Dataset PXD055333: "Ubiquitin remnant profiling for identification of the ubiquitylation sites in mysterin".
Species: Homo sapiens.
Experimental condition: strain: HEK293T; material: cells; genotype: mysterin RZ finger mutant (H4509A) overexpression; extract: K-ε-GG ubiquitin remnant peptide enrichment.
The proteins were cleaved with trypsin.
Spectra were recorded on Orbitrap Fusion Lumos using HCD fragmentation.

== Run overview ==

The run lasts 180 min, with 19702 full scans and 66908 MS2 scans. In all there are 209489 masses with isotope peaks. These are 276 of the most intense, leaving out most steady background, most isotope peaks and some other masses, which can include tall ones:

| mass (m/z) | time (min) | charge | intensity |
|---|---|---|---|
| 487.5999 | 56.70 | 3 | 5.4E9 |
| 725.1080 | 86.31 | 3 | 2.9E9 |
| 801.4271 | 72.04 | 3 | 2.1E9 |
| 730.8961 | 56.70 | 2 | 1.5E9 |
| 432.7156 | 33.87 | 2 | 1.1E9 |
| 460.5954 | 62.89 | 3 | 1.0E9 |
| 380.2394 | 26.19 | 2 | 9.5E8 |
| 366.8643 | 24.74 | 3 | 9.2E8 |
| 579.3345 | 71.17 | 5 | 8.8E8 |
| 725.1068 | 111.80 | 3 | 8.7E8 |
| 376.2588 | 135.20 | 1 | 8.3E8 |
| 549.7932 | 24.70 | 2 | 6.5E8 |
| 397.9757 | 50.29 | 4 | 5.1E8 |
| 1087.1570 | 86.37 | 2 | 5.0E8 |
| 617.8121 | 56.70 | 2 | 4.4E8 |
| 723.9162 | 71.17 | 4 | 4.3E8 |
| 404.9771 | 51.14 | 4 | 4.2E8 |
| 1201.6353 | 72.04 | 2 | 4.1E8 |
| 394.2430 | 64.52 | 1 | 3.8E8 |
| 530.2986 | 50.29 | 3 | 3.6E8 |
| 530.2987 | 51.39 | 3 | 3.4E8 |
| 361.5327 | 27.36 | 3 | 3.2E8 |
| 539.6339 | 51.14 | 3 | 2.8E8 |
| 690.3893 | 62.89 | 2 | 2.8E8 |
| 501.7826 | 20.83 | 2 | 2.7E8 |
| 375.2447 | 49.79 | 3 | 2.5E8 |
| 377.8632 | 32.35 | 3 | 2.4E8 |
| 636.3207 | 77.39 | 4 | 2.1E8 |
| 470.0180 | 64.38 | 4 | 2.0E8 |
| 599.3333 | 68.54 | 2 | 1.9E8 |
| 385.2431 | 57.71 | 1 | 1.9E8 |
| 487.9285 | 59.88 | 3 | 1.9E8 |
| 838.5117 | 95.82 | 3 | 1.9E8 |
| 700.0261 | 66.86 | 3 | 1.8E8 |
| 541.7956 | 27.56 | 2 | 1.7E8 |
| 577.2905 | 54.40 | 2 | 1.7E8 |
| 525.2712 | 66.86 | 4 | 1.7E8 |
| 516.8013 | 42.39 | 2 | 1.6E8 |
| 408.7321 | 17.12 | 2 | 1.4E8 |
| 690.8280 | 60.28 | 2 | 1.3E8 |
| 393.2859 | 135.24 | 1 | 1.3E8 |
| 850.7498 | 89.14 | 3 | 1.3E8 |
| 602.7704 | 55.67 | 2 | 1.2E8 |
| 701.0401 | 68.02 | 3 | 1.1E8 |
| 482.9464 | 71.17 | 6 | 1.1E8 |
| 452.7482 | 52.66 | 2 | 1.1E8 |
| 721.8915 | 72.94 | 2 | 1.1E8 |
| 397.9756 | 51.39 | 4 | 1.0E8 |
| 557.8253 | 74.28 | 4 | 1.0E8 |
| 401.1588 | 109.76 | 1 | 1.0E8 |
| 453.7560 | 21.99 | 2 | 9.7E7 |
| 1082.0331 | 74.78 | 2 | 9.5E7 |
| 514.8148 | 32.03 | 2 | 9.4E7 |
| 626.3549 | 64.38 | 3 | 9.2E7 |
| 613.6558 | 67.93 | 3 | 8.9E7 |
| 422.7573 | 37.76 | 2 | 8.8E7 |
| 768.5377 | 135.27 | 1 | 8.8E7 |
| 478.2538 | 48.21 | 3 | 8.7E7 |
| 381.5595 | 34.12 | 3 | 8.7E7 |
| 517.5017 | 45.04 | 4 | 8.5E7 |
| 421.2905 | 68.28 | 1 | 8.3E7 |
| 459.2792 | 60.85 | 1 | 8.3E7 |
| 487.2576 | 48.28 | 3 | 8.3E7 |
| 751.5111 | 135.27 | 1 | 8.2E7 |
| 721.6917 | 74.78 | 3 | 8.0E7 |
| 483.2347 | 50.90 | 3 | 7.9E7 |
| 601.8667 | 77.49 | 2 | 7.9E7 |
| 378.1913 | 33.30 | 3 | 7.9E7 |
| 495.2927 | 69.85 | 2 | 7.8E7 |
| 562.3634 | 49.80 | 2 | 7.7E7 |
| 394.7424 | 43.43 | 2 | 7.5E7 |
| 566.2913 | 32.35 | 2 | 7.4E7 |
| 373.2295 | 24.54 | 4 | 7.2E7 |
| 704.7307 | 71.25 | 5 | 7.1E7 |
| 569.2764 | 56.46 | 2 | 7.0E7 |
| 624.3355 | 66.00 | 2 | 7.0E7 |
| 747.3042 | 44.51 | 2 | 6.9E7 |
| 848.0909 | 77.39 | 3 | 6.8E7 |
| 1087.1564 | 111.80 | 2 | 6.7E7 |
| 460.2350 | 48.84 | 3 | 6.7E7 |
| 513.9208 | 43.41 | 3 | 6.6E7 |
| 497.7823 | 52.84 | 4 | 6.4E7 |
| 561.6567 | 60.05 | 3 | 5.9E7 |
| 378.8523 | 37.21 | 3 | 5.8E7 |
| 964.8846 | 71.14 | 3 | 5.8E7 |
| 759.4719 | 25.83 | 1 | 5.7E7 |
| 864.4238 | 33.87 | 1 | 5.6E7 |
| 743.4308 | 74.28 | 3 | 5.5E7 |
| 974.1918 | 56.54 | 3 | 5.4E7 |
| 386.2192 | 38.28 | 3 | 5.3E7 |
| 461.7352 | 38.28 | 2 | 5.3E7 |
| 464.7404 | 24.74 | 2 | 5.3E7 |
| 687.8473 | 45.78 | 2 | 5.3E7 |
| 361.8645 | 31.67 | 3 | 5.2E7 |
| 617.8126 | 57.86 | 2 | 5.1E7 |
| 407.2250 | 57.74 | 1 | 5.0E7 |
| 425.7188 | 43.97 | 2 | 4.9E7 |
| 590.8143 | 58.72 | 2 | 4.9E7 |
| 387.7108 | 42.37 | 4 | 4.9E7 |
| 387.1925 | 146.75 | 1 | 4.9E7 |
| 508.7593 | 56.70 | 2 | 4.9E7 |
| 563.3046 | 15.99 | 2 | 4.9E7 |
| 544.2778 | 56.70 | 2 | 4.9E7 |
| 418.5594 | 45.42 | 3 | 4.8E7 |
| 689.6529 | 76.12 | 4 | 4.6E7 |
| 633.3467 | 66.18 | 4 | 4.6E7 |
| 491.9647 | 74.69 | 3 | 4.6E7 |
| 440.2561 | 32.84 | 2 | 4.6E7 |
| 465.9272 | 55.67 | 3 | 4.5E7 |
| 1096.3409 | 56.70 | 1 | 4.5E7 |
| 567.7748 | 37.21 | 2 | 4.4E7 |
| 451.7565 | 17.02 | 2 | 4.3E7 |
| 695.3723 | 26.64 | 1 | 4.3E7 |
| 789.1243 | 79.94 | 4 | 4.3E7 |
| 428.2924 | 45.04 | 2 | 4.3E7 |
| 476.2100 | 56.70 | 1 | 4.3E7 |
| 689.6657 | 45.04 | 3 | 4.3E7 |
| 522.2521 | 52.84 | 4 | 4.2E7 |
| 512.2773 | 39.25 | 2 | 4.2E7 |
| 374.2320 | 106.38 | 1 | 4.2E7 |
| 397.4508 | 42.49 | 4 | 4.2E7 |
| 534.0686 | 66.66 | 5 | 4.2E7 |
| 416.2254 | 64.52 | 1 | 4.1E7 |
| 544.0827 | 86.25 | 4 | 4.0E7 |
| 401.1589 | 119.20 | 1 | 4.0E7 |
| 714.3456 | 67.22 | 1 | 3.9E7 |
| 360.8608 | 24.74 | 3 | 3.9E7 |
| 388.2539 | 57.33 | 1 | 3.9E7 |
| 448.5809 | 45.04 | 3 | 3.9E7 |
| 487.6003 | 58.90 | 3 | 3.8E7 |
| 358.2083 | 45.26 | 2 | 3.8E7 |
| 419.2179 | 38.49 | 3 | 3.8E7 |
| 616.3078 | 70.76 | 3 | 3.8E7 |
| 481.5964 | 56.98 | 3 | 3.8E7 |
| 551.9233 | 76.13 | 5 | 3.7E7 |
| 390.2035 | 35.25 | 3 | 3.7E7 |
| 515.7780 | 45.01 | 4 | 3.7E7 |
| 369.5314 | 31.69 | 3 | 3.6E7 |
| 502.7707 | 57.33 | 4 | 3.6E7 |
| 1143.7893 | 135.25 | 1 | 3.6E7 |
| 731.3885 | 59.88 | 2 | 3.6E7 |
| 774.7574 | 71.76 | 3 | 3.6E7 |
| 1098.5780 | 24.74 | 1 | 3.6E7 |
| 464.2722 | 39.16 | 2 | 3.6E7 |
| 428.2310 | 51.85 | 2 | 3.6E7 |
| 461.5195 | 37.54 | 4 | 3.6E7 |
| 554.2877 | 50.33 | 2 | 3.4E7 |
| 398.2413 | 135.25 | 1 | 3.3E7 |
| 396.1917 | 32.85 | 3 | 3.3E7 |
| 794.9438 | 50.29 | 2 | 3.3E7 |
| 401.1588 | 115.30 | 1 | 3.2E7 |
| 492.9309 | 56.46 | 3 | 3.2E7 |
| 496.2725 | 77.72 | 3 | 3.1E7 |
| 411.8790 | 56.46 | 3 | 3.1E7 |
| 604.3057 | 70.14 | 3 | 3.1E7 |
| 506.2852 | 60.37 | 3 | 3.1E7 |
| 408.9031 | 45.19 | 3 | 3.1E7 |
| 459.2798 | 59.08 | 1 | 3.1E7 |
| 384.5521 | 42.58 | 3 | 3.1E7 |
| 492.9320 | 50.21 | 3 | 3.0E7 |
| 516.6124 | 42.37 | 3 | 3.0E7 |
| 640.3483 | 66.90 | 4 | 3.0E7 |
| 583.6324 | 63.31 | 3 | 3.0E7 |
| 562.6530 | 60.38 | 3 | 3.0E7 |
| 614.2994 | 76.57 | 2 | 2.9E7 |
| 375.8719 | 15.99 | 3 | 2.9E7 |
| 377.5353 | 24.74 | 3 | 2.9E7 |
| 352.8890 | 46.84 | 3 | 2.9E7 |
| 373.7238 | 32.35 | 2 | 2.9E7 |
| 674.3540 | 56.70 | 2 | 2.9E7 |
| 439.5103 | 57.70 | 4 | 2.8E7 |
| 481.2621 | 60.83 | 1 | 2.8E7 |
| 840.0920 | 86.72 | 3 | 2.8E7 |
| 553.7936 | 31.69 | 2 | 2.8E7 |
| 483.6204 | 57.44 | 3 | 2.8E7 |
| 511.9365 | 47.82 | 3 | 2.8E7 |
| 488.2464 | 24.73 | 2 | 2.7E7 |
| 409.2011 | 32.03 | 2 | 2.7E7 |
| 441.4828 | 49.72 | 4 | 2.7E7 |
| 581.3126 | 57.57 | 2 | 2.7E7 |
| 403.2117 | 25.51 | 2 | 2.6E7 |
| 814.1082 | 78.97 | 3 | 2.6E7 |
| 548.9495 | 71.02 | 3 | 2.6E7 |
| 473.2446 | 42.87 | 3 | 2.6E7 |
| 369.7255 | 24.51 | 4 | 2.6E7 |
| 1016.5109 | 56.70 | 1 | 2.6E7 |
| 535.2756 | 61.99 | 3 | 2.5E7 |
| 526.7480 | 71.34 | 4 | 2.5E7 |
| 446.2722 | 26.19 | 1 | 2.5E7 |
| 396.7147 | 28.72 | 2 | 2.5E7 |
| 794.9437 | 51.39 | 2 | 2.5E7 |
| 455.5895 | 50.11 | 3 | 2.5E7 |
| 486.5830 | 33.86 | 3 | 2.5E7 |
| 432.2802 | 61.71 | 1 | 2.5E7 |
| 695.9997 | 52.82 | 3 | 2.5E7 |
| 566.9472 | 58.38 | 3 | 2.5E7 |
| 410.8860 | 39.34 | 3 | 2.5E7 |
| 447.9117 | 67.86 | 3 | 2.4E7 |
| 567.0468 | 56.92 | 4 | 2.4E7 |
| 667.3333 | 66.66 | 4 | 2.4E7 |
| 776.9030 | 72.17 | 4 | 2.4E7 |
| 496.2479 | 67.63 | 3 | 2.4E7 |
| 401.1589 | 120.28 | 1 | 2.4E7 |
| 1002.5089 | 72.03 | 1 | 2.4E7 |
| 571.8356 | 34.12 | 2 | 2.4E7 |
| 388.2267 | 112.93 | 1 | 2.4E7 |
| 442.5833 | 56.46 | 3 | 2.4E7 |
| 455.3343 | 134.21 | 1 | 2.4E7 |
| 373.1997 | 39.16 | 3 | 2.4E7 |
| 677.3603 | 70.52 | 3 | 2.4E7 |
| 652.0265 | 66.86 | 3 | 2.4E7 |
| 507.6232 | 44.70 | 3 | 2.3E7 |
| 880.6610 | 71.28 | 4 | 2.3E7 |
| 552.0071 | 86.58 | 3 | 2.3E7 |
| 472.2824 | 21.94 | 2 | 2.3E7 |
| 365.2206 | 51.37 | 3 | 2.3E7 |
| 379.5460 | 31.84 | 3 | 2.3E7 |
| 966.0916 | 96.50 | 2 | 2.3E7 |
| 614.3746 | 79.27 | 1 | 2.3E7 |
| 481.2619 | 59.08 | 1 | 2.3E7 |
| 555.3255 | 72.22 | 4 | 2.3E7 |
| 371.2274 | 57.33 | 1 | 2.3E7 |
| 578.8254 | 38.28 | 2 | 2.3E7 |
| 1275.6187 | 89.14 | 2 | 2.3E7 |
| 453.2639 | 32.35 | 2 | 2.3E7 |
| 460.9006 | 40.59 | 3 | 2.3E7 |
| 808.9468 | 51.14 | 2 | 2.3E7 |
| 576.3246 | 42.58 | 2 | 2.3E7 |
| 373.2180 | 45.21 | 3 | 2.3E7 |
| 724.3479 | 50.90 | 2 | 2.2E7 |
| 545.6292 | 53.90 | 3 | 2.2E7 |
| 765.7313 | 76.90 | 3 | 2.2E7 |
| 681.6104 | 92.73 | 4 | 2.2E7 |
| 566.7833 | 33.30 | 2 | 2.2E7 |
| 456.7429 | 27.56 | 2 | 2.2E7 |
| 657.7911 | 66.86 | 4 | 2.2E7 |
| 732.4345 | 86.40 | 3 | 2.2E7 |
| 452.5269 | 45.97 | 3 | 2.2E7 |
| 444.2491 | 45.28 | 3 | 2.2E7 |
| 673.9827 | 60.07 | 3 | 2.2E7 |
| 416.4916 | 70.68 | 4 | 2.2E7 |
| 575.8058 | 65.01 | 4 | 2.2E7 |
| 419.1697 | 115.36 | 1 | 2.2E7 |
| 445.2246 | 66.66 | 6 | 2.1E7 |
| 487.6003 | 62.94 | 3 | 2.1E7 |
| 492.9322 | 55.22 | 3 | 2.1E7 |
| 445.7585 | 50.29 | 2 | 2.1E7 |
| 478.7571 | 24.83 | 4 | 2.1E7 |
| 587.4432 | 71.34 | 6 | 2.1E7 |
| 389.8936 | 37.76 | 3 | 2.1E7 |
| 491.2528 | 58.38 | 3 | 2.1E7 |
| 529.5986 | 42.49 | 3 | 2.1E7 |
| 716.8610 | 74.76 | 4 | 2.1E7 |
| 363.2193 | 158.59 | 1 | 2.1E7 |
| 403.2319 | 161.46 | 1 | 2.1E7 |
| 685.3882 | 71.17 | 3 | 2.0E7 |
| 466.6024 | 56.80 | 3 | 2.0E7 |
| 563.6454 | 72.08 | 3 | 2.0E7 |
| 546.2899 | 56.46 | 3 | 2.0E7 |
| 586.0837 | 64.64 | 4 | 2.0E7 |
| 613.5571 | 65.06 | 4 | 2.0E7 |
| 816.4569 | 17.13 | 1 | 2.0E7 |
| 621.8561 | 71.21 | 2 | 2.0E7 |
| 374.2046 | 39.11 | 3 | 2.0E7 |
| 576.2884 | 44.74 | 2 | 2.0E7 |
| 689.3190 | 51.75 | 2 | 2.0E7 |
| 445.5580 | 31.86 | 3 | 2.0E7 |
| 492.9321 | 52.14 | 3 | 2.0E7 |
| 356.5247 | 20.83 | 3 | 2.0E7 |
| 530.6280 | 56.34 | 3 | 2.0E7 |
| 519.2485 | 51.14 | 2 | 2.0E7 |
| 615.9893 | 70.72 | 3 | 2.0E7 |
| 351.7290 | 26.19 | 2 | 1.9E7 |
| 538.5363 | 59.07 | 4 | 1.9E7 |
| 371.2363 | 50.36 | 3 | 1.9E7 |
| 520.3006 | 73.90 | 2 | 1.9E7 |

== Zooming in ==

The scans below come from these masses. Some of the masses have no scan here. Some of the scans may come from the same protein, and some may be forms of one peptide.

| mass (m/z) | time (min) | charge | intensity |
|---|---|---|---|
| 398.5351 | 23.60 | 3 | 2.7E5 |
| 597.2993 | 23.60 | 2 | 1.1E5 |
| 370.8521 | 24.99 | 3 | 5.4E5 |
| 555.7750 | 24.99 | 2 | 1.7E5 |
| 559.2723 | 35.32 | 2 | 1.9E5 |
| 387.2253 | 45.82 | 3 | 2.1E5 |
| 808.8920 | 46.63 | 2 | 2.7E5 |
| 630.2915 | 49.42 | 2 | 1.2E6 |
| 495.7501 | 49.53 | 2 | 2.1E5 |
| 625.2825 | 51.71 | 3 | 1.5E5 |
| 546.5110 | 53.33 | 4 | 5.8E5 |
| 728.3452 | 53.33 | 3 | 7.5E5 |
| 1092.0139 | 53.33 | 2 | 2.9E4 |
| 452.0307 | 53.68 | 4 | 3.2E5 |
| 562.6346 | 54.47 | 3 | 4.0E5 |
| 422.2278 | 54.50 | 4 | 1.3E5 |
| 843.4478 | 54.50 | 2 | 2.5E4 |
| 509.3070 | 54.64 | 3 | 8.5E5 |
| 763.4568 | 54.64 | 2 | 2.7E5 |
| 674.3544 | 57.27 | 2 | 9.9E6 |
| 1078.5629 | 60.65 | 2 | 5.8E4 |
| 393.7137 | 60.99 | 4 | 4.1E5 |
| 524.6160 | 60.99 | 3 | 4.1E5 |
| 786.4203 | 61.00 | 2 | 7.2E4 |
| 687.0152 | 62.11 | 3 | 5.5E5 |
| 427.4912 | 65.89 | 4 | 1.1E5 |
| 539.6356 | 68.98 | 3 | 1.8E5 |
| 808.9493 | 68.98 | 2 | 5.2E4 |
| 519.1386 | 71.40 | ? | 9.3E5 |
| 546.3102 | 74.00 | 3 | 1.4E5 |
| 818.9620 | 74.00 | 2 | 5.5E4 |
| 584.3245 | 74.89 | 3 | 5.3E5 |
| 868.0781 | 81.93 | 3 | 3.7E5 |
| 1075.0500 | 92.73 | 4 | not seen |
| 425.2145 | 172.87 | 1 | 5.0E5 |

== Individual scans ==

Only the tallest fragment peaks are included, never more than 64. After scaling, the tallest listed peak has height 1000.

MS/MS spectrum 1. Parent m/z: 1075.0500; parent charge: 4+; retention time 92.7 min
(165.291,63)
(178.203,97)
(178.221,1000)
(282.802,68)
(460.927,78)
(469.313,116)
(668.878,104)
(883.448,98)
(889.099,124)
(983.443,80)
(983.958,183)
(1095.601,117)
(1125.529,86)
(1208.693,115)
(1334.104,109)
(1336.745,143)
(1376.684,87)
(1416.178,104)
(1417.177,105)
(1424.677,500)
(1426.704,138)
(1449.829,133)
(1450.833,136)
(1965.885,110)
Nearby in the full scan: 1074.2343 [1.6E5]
Putative peptide: K(gg)IIPTLEEGLQLPSPTATSQLPLESDAVEC(cam)LNYQHYK - 0.60
Annotation: 469.31 [b3]; 668.88 [b11^2]; 983.44 [y16^2]; 1095.60 [b9]; 1125.53 [y8]; 1208.69 [b10]; 1336.75 [b11]; 1416.18 [y25-17^2]; 1424.68 [y11]; 1449.83 [b12]; 1450.83 [b12+i]; 1965.89 [y16]

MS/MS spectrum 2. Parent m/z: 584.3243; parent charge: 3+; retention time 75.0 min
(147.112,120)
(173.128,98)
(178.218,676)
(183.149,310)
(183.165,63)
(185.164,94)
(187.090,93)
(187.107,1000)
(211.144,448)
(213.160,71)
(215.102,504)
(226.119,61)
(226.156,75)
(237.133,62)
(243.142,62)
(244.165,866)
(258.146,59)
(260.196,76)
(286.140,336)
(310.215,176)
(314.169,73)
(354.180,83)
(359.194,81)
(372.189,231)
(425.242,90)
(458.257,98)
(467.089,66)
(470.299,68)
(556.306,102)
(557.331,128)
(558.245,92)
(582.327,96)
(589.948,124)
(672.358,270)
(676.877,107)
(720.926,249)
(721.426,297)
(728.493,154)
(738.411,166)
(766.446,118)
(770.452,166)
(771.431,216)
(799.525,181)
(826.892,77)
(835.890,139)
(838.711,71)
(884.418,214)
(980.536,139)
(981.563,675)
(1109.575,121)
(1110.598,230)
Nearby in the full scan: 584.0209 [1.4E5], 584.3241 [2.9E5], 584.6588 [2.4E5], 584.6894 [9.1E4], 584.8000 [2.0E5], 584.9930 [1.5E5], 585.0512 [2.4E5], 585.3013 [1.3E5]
Putative peptide: DVAIK(gg)EPLVDVVDPK - 0.99
Annotation: 147.11 [y1]; 183.15 [int PL-28]; 185.16 [int LV-28]; 187.11 [a2]; 211.14 [int PL]; 213.16 [int LV]; 215.10 [b2]; 226.16 [y2-18]; 244.17 [y2]; 258.15 [a3]; 286.14 [b3]; 310.22 [int PLV]; 314.17 [int VDV]; 354.18 [int K(gg)E-18]; 359.19 [y3]; 372.19 [int K(gg)E]; 425.24 [int PLVD]; 458.26 [y4]; 556.31 [int AIK(gg)E]; 557.33 [y5]; 582.33 [int IK(gg)EP]; 672.36 [y6]; 676.88 [y11^2]; 771.43 [y7]; 980.54 [b8]; 981.56 [y9]; 1110.60 [y10]

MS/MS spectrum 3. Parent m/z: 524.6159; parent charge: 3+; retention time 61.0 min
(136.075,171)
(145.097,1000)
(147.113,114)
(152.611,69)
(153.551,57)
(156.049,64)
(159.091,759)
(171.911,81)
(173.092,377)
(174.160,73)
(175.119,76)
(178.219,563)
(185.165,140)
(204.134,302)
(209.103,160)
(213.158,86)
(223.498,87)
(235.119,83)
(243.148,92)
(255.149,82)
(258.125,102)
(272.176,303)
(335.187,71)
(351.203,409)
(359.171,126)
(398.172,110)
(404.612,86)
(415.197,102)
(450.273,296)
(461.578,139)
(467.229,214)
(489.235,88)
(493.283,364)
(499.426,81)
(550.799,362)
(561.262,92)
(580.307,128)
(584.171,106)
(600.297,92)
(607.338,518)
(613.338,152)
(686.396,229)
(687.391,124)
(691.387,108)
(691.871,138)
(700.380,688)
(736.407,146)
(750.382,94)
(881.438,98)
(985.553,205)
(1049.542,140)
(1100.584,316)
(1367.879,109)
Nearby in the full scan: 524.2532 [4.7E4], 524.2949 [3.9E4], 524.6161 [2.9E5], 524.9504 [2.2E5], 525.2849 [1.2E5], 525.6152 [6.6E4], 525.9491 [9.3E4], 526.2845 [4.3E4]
Putative peptide: TAWLDGK(gg)HVVFGK - 0.99
Annotation: 145.10 [a2]; 147.11 [y1]; 159.09 [imm W]; 173.09 [b2]; 204.13 [y2]; 258.13 [int AW]; 335.19 [y6-17^2]; 351.20 [y3]; 359.17 [b3]; 415.20 [int WLD]; 450.27 [y4]; 493.28 [y8^2]; 550.80 [y9^2]; 607.34 [y10^2]; 686.40 [y6]; 691.87 [y11-17^2]; 700.38 [y11^2]; 985.55 [y8]; 1100.58 [y9]

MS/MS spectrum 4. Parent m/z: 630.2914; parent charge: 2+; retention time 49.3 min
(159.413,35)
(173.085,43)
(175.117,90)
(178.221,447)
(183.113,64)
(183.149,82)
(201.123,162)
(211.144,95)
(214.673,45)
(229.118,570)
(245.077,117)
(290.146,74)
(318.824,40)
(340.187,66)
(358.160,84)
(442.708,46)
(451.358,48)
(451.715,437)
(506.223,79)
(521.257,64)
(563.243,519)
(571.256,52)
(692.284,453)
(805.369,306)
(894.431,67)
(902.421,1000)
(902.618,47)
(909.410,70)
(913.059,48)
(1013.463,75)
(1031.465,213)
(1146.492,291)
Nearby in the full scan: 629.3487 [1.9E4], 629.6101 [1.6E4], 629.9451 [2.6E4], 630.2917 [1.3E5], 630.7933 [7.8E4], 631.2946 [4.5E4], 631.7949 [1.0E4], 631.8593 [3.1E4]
Putative peptide: IDEPLEGSEDR - 0.99
Annotation: 175.12 [y1]; 183.15 [int PL-28]; 201.12 [a2]; 211.14 [int PL]; 229.12 [b2]; 245.08 [int DE]; 290.15 [y2]; 340.19 [int EPL]; 358.16 [b3]; 442.71 [y8-18^2]; 451.72 [y8^2]; 506.22 [y4]; 563.24 [y5]; 692.28 [y6]; 805.37 [y7]; 902.42 [y8]; 1031.47 [y9]; 1146.49 [y10]

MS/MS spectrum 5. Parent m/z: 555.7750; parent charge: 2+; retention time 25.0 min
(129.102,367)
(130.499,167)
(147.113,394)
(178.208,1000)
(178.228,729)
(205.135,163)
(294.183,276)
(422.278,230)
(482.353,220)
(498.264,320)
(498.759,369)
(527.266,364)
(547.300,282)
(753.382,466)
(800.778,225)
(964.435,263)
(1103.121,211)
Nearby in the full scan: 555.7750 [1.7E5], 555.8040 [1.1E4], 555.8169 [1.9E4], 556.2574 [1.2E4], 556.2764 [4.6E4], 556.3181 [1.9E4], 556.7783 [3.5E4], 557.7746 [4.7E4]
Putative peptide: DK(gg)DTDKFK - 0.99
Annotation: 129.10 [y1-18]; 147.11 [y1]; 294.18 [y2]; 422.28 [y3]; 498.26 [y7^2]; 753.38 [y6]; 964.44 [b7]

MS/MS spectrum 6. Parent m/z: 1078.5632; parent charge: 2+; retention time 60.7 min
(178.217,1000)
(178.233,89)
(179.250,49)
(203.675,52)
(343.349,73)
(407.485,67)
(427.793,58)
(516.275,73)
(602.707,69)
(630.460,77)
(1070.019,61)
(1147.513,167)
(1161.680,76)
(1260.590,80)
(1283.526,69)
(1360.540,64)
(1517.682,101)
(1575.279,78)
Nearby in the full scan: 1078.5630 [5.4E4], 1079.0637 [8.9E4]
Putative peptide: LLAK(gg)VEQLGAEGNVEESQK - 0.60
Annotation: 1147.51 [y11]; 1260.59 [y12]; 1517.68 [y14]

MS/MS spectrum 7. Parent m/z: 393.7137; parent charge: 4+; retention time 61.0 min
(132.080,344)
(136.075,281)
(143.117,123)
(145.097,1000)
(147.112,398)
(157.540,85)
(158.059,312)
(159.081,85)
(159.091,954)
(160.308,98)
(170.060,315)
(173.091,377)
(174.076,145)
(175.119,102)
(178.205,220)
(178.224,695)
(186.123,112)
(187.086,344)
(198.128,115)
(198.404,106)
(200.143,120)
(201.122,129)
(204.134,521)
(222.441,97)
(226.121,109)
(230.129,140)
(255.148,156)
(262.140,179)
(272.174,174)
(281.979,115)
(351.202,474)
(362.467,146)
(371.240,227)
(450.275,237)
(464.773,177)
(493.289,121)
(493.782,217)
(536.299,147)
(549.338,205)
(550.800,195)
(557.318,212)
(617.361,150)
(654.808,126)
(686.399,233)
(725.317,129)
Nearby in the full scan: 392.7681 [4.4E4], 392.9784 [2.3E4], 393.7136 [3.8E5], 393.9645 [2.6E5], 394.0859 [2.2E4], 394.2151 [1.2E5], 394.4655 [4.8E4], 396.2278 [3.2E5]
The same neutral mass as scan 3, in a different charge state and at about the same time. The peaks in common include that scan's b2, y1, y2, y3, y4, y6, y8^2 and y9^2.
Putative peptide: TAWLDGK(gg)HVVFGK - 0.99
Annotation: 145.10 [a2]; 147.11 [y1]; 159.09 [imm W]; 173.09 [b2]; 186.12 [y2-18]; 204.13 [y2]; 351.20 [y3]; 450.28 [y4]; 464.77 [y7^2]; 493.29 [y8^2]; 549.34 [y5]; 550.80 [y9^2]; 686.40 [y6]

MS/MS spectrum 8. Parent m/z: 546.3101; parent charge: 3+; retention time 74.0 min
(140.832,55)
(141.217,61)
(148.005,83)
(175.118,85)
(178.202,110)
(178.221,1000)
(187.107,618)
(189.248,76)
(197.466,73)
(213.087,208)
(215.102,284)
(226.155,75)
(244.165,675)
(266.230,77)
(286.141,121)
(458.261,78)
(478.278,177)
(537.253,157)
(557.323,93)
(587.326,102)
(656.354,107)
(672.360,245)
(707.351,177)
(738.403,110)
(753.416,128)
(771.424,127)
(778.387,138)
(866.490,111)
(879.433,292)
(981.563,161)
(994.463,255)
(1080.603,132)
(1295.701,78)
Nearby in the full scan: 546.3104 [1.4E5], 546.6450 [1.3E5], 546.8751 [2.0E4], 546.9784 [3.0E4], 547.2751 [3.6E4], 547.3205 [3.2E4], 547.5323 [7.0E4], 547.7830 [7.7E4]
Against scan 2, the neutral mass is about 114.04 Da lighter. Recurring here: scan 2's b2, b3, y2, y4, y5, y6, y7 and y9. Shifted by that mass: that scan's b8 to 866.49.
Putative peptide: DVAIKEPLVDVVDPK - 0.99
Annotation: 187.11 [a2]; 213.09 [int DP]; 215.10 [b2]; 226.16 [y2-18]; 244.17 [y2]; 286.14 [b3]; 458.26 [y4]; 557.32 [y5]; 656.35 [b6]; 672.36 [y6]; 753.42 [b7]; 771.42 [y7]; 866.49 [b8]; 981.56 [y9]; 1080.60 [b10]

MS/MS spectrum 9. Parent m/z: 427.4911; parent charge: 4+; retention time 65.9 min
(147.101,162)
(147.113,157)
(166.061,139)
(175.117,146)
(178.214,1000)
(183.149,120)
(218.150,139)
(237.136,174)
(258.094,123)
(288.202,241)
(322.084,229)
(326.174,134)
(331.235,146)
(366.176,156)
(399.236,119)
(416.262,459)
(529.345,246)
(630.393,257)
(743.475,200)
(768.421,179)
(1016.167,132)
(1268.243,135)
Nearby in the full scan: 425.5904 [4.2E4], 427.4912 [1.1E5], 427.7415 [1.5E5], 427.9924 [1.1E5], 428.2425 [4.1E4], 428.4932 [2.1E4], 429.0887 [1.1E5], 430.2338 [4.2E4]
Putative peptide: VHELNEEIGK(gg)LLAK - 0.90
Annotation: 147.11 [y1]; 218.15 [y2]; 237.14 [b2]; 331.24 [y3]; 366.18 [b3]; 743.48 [y6]
Apparently also in the isolation window: KKPLDGEYFTLQIR (4+), giving 175.12 [y1]; 288.20 [y2]; 416.26 [y3]; 529.35 [y4]; 630.39 [y5]; 768.42 [b7]

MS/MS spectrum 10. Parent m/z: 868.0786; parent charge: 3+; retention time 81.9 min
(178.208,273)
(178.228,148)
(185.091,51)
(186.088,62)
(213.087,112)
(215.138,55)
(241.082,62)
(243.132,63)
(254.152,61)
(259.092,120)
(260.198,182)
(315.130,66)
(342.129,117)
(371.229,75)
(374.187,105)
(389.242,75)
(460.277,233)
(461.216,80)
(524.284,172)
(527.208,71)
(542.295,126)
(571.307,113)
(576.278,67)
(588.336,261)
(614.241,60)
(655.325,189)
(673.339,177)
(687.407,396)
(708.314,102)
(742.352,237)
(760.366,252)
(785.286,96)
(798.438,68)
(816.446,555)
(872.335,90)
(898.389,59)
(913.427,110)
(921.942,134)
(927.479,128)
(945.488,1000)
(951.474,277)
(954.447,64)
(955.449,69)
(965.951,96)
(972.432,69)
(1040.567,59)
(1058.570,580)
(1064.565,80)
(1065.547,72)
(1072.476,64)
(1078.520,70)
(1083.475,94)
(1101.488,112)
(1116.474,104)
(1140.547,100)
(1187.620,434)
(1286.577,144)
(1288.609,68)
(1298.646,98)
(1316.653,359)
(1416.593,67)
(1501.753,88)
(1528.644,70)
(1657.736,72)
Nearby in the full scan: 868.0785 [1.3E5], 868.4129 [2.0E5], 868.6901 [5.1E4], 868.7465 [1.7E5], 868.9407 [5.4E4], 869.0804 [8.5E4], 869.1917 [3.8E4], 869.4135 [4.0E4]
Putative peptide: EGLK(gg)MSPDEGQEELEEVQAELK - 0.99
Annotation: 185.09 [int SP]; 186.09 [int GQ]; 213.09 [int PD]; 241.08 [int EE-18]; 259.09 [int EE]; 260.20 [y2]; 315.13 [int EGQ]; 342.13 [int PDE]; 371.23 [y3-18]; 374.19 [int K(gg)M]; 389.24 [y3]; 460.28 [y4]; 461.22 [int K(gg)MS]; 524.28 [b4-18]; 527.21 [int PDEGQ]; 542.30 [b4]; 571.31 [y5-17]; 588.34 [y5]; 655.33 [b5-18]; 673.34 [b5]; 687.41 [y6]; 708.31 [b12^2]; 742.35 [b6-18]; 760.37 [b6]; 798.44 [y7-18]; 816.45 [y7]; 913.43 [y16-17^2]; 921.94 [y16^2]; 927.48 [y8-18]; 945.49 [y8]; 954.45 [b8-18]; 955.45 [b8-18+i]; 972.43 [b8]; 1040.57 [y9-18]; 1058.57 [y9]; 1083.48 [b9-18]; 1101.49 [b9]; 1187.62 [y10]; 1286.58 [b11]; 1298.65 [y11-18]; 1316.65 [y11]; 1501.75 [y13]; 1657.74 [b14]

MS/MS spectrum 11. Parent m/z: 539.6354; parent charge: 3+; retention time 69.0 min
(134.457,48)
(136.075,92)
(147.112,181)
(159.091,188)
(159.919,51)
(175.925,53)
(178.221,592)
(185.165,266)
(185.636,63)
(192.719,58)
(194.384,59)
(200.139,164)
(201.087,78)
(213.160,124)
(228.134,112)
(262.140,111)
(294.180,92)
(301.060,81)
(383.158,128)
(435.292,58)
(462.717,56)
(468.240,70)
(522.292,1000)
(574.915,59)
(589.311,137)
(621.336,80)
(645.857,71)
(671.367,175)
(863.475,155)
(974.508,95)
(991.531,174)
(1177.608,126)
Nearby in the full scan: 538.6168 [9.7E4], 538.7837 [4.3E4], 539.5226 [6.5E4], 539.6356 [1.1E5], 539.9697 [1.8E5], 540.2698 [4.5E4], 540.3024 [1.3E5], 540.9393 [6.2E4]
Putative peptide: VLNLWQK(gg)NNVFK - 0.99
Annotation: 147.11 [y1]; 159.09 [imm W]; 185.17 [a2]; 213.16 [b2]; 294.18 [y2]; 589.31 [y8^2]; 621.34 [y5]; 645.86 [y9^2]; 863.48 [y6]; 974.51 [y7-17]; 991.53 [y7]; 1177.61 [y8]

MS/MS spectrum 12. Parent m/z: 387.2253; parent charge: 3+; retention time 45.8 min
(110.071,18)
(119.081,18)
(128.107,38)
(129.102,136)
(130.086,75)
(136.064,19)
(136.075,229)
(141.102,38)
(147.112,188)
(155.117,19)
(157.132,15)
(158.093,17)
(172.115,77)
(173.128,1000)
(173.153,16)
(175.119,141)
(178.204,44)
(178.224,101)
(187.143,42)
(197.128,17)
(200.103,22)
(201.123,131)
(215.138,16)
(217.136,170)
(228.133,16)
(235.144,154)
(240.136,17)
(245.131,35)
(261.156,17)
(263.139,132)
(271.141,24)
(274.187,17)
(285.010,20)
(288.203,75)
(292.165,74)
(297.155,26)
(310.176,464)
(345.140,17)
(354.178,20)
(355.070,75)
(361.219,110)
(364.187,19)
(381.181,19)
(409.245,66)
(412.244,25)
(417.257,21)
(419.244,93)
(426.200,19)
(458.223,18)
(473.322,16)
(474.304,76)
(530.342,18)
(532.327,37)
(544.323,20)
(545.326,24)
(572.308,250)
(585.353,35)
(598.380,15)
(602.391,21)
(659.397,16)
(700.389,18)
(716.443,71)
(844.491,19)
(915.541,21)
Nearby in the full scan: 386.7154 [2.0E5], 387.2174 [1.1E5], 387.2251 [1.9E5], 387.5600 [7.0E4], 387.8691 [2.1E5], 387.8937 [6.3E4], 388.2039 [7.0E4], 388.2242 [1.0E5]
Putative peptide: MIAQK(gg)ISVR - 0.90
Annotation: 158.09 [y1-17]; 175.12 [y1]; 217.14 [a2]; 245.13 [b2]; 274.19 [y2]; 361.22 [y3]; 474.30 [y4]; 716.44 [y5]; 844.49 [y6]; 915.54 [y7]

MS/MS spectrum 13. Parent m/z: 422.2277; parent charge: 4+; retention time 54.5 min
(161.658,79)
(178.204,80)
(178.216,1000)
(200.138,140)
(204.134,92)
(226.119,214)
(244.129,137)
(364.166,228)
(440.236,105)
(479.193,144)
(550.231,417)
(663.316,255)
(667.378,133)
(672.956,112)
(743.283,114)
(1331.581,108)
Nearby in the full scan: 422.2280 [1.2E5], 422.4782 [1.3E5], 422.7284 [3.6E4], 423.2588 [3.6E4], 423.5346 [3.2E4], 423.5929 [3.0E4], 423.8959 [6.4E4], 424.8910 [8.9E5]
Putative peptide: DKPLK(gg)DVIIADC(cam)GK - 0.85
Annotation: 204.13 [y2]; 226.12 [b2-18]; 244.13 [b2]; 364.17 [y3]; 479.19 [y4]; 550.23 [y5]; 663.32 [y6]; 667.38 [int PLK(gg)DV]

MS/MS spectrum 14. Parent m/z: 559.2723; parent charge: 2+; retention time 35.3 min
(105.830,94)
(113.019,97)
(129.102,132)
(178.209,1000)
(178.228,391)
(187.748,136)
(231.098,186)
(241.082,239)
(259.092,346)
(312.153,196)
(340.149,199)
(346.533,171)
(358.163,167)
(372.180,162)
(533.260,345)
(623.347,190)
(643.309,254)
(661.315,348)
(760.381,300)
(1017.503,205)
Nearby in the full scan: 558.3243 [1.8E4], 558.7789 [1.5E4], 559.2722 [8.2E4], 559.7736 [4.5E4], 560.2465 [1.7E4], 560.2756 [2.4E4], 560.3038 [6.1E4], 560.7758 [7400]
Putative peptide: EEVVQKEQE - 0.99
Annotation: 231.10 [a2]; 241.08 [b2-18]; 259.09 [b2]; 340.15 [b3-18]; 358.16 [b3]; 372.18 [y6-17^2]; 533.26 [y4]; 643.31 [y5-18]; 661.32 [y5]; 760.38 [y6]

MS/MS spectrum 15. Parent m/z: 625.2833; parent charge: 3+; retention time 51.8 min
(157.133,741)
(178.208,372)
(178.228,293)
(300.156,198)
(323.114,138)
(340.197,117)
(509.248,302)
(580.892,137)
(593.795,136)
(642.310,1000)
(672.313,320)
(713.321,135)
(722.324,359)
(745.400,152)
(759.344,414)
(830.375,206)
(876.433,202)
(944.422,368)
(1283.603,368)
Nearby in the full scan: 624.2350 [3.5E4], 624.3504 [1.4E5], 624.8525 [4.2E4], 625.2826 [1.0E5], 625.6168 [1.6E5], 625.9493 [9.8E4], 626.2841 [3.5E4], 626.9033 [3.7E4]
Putative peptide: AIDMC(cam)PK(gg)NASYYGNR - 0.99
Annotation: 157.13 [a2]; 300.16 [b3]; 340.20 [int PK(gg)]; 509.25 [y4]; 642.31 [y10^2]; 672.31 [y5]; 713.32 [y11-18^2]; 722.32 [y11^2]; 759.34 [y6]; 830.38 [y7]; 944.42 [y8]; 1283.60 [y10]

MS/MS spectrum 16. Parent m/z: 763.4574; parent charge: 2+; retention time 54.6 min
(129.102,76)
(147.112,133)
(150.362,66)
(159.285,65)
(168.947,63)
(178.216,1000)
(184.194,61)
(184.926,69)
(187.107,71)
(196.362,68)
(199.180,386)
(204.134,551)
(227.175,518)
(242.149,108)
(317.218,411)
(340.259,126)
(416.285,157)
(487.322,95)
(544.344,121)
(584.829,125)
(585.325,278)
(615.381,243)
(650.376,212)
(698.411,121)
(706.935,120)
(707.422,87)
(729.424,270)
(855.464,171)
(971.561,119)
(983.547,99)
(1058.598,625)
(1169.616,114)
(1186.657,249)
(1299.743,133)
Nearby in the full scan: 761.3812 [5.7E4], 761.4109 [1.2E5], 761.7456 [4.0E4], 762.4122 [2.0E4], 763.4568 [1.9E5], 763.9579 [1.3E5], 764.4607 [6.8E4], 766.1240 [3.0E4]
Putative peptide: ILLQSK(gg)NAGAVIGK - 0.99
Annotation: 129.10 [y1-18]; 147.11 [y1]; 187.11 [y2-17]; 199.18 [a2]; 204.13 [y2]; 227.18 [b2]; 242.15 [int LQ]; 317.22 [y3]; 340.26 [b3]; 416.29 [y4]; 487.32 [y5]; 544.34 [y6]; 584.83 [y11-18^2]; 615.38 [y7]; 650.38 [y12^2]; 729.42 [y8]; 971.56 [y9]; 1058.60 [y10]; 1169.62 [y11-17]; 1186.66 [y11]; 1299.74 [y12]

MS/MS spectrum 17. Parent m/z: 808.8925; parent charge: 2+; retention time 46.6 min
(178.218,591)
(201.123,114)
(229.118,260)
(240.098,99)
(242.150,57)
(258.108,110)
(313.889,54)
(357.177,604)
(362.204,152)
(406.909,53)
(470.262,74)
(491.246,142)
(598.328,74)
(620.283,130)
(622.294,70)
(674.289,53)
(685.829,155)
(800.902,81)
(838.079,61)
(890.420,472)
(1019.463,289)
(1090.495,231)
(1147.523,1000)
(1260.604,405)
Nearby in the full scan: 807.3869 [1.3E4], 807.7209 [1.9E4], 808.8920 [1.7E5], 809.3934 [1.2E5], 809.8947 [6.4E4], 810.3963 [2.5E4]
Putative peptide: VEQLGAEGNVEESQK - 0.99
Annotation: 201.12 [a2]; 229.12 [b2]; 240.10 [int EQ-18]; 242.15 [int QL]; 258.11 [int EQ]; 357.18 [b3]; 362.20 [y3]; 470.26 [b4]; 491.25 [y4]; 620.28 [y5]; 622.29 [y12-17^2]; 685.83 [y13-18^2]; 890.42 [y8]; 1019.46 [y9]; 1090.50 [y10]; 1147.52 [y11]; 1260.60 [y12]

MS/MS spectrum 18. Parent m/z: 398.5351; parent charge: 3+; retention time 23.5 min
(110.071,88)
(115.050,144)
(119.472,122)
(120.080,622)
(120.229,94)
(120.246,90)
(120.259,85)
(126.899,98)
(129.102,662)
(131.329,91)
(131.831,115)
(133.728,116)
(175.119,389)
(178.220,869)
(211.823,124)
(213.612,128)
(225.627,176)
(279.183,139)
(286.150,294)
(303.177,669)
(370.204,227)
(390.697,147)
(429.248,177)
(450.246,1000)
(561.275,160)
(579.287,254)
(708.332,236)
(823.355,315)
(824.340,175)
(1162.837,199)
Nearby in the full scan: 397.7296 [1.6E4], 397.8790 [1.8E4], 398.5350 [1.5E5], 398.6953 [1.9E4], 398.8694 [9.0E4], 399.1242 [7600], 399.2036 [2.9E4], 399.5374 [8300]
Putative peptide: KK(gg)DEEFQR - 0.90 or K(gg)KDEEFQR - 0.10
Same sequence; the site is what is uncertain.
Annotation (best match): 120.08 [imm F]; 175.12 [y1]; 225.63 [y3^2]; 286.15 [y2-17]; 303.18 [y2]; 450.25 [y3]; 561.28 [y4-18]; 579.29 [y4]; 708.33 [y5]; 823.36 [y6]

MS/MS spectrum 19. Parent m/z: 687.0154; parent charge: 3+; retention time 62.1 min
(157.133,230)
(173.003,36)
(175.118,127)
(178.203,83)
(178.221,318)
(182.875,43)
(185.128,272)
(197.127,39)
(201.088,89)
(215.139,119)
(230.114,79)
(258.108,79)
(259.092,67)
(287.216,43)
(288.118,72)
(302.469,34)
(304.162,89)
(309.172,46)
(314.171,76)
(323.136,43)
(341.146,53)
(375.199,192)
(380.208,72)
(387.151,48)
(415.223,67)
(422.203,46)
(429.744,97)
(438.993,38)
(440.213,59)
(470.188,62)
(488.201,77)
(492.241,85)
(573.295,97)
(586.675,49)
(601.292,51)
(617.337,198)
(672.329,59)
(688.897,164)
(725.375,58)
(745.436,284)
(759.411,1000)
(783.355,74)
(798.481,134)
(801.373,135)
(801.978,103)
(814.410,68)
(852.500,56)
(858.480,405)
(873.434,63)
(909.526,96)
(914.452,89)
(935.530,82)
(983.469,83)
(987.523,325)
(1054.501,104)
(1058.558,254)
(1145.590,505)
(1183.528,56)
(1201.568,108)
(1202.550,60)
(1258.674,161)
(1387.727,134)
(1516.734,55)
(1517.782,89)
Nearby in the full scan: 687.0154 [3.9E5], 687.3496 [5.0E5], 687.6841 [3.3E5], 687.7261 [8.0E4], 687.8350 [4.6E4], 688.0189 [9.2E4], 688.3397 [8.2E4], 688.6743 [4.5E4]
Putative peptide: LAETQEEISAEVAAK(gg)AER - 0.99
Annotation: 157.13 [a2]; 175.12 [y1]; 185.13 [b2]; 201.09 [int AE]; 230.11 [int TQ]; 258.11 [int QE]; 259.09 [int EE]; 288.12 [int SAE]; 304.16 [y2]; 309.17 [y4^2]; 314.17 [b3]; 375.20 [y3]; 380.21 [y6^2]; 387.15 [int QEE]; 415.22 [b4]; 429.74 [y7^2]; 488.20 [int ETQE]; 573.30 [y10^2]; 617.34 [y4]; 759.41 [y6]; 783.36 [b7-18]; 858.48 [y7]; 873.43 [y15^2]; 914.45 [b8]; 983.47 [b9-18]; 987.52 [y8]; 1054.50 [b10-18]; 1058.56 [y9]; 1145.59 [y10]; 1201.57 [b11]; 1258.67 [y11]; 1387.73 [y12]

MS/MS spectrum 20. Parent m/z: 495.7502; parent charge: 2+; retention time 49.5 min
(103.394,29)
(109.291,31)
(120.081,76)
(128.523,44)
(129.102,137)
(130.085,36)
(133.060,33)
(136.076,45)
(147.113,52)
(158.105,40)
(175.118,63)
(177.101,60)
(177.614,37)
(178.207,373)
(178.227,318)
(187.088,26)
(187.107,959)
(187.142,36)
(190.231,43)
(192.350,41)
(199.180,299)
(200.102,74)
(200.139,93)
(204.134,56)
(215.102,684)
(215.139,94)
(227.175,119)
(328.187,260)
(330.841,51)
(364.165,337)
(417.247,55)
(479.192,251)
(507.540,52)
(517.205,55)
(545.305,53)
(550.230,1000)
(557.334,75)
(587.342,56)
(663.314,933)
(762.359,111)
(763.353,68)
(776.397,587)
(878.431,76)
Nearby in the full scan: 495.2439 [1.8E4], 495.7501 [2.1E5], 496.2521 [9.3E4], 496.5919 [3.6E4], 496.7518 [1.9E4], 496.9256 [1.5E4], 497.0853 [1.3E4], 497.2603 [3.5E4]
Against scan 13, the neutral mass is about 695.40 Da lighter. The peaks in common include that scan's y2, y3, y4, y5 and y6.
Putative peptide: DVIIADC(cam)GK - 0.99
Annotation: 129.10 [y1-18]; 130.09 [y1-17]; 147.11 [y1]; 187.11 [a2]; 199.18 [int II-28]; 204.13 [y2]; 215.10 [b2]; 227.18 [int II]; 328.19 [b3]; 364.17 [y3]; 479.19 [y4]; 550.23 [y5]; 663.31 [y6]; 776.40 [y7]

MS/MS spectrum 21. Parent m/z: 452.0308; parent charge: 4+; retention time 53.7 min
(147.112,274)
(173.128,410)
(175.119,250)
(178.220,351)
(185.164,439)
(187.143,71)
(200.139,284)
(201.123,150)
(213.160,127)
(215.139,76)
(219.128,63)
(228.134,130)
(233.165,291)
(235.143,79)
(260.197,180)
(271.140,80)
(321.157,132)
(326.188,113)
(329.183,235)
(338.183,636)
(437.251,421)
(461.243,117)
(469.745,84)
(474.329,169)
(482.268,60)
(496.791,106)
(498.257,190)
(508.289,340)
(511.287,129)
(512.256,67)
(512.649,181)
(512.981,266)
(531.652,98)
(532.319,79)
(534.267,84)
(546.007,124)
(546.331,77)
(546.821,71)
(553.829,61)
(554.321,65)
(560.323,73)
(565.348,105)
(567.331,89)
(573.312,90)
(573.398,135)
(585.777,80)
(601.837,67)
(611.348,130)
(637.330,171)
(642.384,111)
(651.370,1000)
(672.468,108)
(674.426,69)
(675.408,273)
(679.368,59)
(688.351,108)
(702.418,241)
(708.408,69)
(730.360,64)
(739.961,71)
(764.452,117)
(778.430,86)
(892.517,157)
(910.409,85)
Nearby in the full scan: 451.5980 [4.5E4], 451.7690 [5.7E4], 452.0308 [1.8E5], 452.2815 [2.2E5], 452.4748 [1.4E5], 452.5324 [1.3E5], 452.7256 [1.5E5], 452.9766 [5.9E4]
Putative peptide: IVK(gg)ANKLDHVVTIIK - 0.70 or IVKANK(gg)LDHVVTIIK - 0.30
Same sequence; the site is what is uncertain.
Annotation (best match): 147.11 [y1]; 185.16 [a2]; 187.14 [y3^2]; 213.16 [b2]; 260.20 [y2]; 474.33 [y4]; 531.65 [y13^3]; 567.33 [b9^2]; 573.40 [y5]; 672.47 [y6]; 708.41 [b12-17^2]; 764.45 [b13-18^2]

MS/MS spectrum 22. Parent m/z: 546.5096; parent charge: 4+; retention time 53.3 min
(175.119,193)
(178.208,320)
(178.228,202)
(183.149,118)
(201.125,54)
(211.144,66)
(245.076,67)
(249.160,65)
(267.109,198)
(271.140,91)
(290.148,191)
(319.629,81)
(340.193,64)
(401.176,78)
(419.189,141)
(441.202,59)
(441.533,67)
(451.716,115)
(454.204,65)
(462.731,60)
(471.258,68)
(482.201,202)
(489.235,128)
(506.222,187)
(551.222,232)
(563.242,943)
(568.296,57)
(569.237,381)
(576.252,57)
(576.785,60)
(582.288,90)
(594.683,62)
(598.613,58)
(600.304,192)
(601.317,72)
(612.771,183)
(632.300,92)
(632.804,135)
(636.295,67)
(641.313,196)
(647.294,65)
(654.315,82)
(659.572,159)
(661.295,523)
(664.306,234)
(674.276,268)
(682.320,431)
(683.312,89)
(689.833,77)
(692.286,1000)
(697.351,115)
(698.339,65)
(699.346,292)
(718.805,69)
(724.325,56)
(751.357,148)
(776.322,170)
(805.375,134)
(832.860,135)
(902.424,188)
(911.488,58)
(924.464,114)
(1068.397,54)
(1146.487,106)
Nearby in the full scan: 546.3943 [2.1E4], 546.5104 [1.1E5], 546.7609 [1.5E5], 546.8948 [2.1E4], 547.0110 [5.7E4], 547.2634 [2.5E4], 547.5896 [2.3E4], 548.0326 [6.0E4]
Relative to scan 4, this peptide measures about 923.44 Da heavier. The peaks in common include scan 4's y2, y4, y5, y6, y7, y8, y8^2 and y10.
Putative peptide: HESGASIK(gg)IDEPLEGSEDR - 0.99
Annotation: 175.12 [y1]; 183.15 [int PL-28]; 201.13 [int SI]; 211.14 [int PL]; 245.08 [int DE]; 267.11 [b2]; 290.15 [y2]; 401.18 [y3-18]; 419.19 [y3]; 451.72 [y8^2]; 454.20 [a5]; 462.73 [b8^2]; 471.26 [int K(gg)ID]; 482.20 [b5]; 506.22 [y4]; 551.22 [b6-18]; 563.24 [y5]; 569.24 [b6]; 576.79 [b10^2]; 600.30 [int K(gg)IDE]; 632.30 [b11-18^2]; 632.80 [b11-17^2]; 641.31 [b11^2]; 664.31 [b7-18]; 674.28 [y6-18]; 682.32 [b7]; 689.83 [b12^2]; 692.29 [y6]; 751.36 [y12^2]; 805.38 [y7]; 902.42 [y8]; 924.46 [b8]; 1146.49 [y10]

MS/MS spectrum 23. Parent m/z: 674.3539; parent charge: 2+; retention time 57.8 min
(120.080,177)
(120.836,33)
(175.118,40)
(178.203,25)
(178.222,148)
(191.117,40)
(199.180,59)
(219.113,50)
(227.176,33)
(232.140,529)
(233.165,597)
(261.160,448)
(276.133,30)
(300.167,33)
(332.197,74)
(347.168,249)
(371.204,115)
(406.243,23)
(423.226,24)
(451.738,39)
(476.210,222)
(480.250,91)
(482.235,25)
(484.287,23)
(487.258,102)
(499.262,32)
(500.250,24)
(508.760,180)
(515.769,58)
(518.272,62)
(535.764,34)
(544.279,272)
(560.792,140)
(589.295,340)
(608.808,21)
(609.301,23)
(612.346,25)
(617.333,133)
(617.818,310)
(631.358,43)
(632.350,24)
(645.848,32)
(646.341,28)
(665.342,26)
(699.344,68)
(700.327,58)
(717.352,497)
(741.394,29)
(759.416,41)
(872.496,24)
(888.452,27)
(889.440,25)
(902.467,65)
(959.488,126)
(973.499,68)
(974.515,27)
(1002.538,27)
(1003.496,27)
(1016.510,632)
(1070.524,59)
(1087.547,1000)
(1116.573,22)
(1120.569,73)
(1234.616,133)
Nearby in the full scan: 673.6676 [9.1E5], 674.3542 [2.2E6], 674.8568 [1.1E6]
Putative peptide: unknown

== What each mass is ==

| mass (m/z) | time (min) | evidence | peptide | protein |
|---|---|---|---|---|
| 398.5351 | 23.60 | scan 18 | KK(gg)DEEFQR (site uncertain) | TMEM165 |
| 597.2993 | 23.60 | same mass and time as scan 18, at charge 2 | KK(gg)DEEFQR (site uncertain) | TMEM165 |
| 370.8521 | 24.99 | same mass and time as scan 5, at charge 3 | DK(gg)DTDKFK | EIF4H |
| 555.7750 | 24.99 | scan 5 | DK(gg)DTDKFK | EIF4H |
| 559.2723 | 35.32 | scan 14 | EEVVQKEQE | EIF4H |
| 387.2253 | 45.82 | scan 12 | MIAQK(gg)ISVR | TMEM165 |
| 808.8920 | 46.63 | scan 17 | VEQLGAEGNVEESQK | LUC7L2 |
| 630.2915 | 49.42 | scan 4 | IDEPLEGSEDR | HNRNPK |
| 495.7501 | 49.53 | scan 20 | DVIIADC(cam)GK | PPIB |
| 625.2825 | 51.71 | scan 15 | AIDMC(cam)PK(gg)NASYYGNR | DNAJC7 |
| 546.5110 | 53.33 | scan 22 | HESGASIK(gg)IDEPLEGSEDR | HNRNPK |
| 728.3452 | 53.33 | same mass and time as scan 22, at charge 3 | HESGASIK(gg)IDEPLEGSEDR | HNRNPK |
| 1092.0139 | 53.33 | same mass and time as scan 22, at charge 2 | HESGASIK(gg)IDEPLEGSEDR | HNRNPK |
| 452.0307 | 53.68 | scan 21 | IVK(gg)ANKLDHVVTIIK (site uncertain) | PRMT1 |
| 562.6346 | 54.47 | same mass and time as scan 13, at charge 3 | DKPLK(gg)DVIIADC(cam)GK | PPIB |
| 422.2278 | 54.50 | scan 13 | DKPLK(gg)DVIIADC(cam)GK | PPIB |
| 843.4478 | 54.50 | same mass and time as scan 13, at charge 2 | DKPLK(gg)DVIIADC(cam)GK | PPIB |
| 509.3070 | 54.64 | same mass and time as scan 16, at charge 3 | ILLQSK(gg)NAGAVIGK | HNRNPK |
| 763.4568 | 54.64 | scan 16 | ILLQSK(gg)NAGAVIGK | HNRNPK |
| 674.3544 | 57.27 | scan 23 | unknown | - |
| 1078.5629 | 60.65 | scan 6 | LLAK(gg)VEQLGAEGNVEESQK (uncertain) | LUC7L2, if the peptide is right |
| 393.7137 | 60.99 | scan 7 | TAWLDGK(gg)HVVFGK | PPIB |
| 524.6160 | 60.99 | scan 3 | TAWLDGK(gg)HVVFGK | PPIB |
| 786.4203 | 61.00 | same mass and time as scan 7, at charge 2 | TAWLDGK(gg)HVVFGK | PPIB |
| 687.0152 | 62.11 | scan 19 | LAETQEEISAEVAAK(gg)AER | LUC7L2 |
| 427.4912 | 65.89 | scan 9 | VHELNEEIGK(gg)LLAK | LUC7L2 (or a close relative) |
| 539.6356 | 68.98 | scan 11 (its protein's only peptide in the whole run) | VLNLWQK(gg)NNVFK | SCAF8 (rests on one peptide) |
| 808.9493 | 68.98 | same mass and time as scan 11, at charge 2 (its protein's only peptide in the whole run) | VLNLWQK(gg)NNVFK | SCAF8 (rests on one peptide) |
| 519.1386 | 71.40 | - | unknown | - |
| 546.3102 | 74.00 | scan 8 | DVAIKEPLVDVVDPK | PRMT1 |
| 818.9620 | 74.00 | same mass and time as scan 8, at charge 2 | DVAIKEPLVDVVDPK | PRMT1 |
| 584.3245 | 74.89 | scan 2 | DVAIK(gg)EPLVDVVDPK | PRMT1 |
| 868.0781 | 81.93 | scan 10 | EGLK(gg)MSPDEGQEELEEVQAELK | TMEM165 |
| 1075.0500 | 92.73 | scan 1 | K(gg)IIPTLEEGLQLPSPTATSQLPLESDAVEC(cam)LNYQHYK (uncertain) | HNRNPK, if the peptide is right |
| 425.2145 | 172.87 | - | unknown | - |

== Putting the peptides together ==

- Scans 2, 8 and 21: 2 peptides of Protein arginine N-methyltransferase 1 (PRMT1, Q99873). These scans cover residues 129-143 and 229-243 of its 371 residues.
- Scans 3, 7, 13 and 20: 3 peptides of Peptidyl-prolyl cis-trans isomerase B (PPIB, P23284). These scans cover residues 159-171 and 191-204 of its 216 residues.
- Scans 4, 16 and 22: 3 peptides of Heterogeneous nuclear ribonucleoprotein K (HNRNPK, P61978). These scans cover residues 47-60 and 415-433 of its 463 residues. Scan 1 may belong here too.
- Scans 5 and 14: 2 peptides of Eukaryotic translation initiation factor 4H (EIF4H, Q15056). These scans cover residues 75-82 and 240-248 of its 248 residues.
- Scans 9, 17 and 19: 3 peptides of Putative RNA-binding protein Luc7-like 2 (LUC7L2, Q9Y383). These scans cover residues 108-154 of its 392 residues. 1 of the peptides could also come from a close relative. Scan 6 may belong here too.
- Scans 10, 12 and 18: 3 peptides of Putative divalent cation/proton antiporter TMEM165 (TMEM165, Q9HC07). These scans cover residues 177-206 and 290-298 of its 324 residues.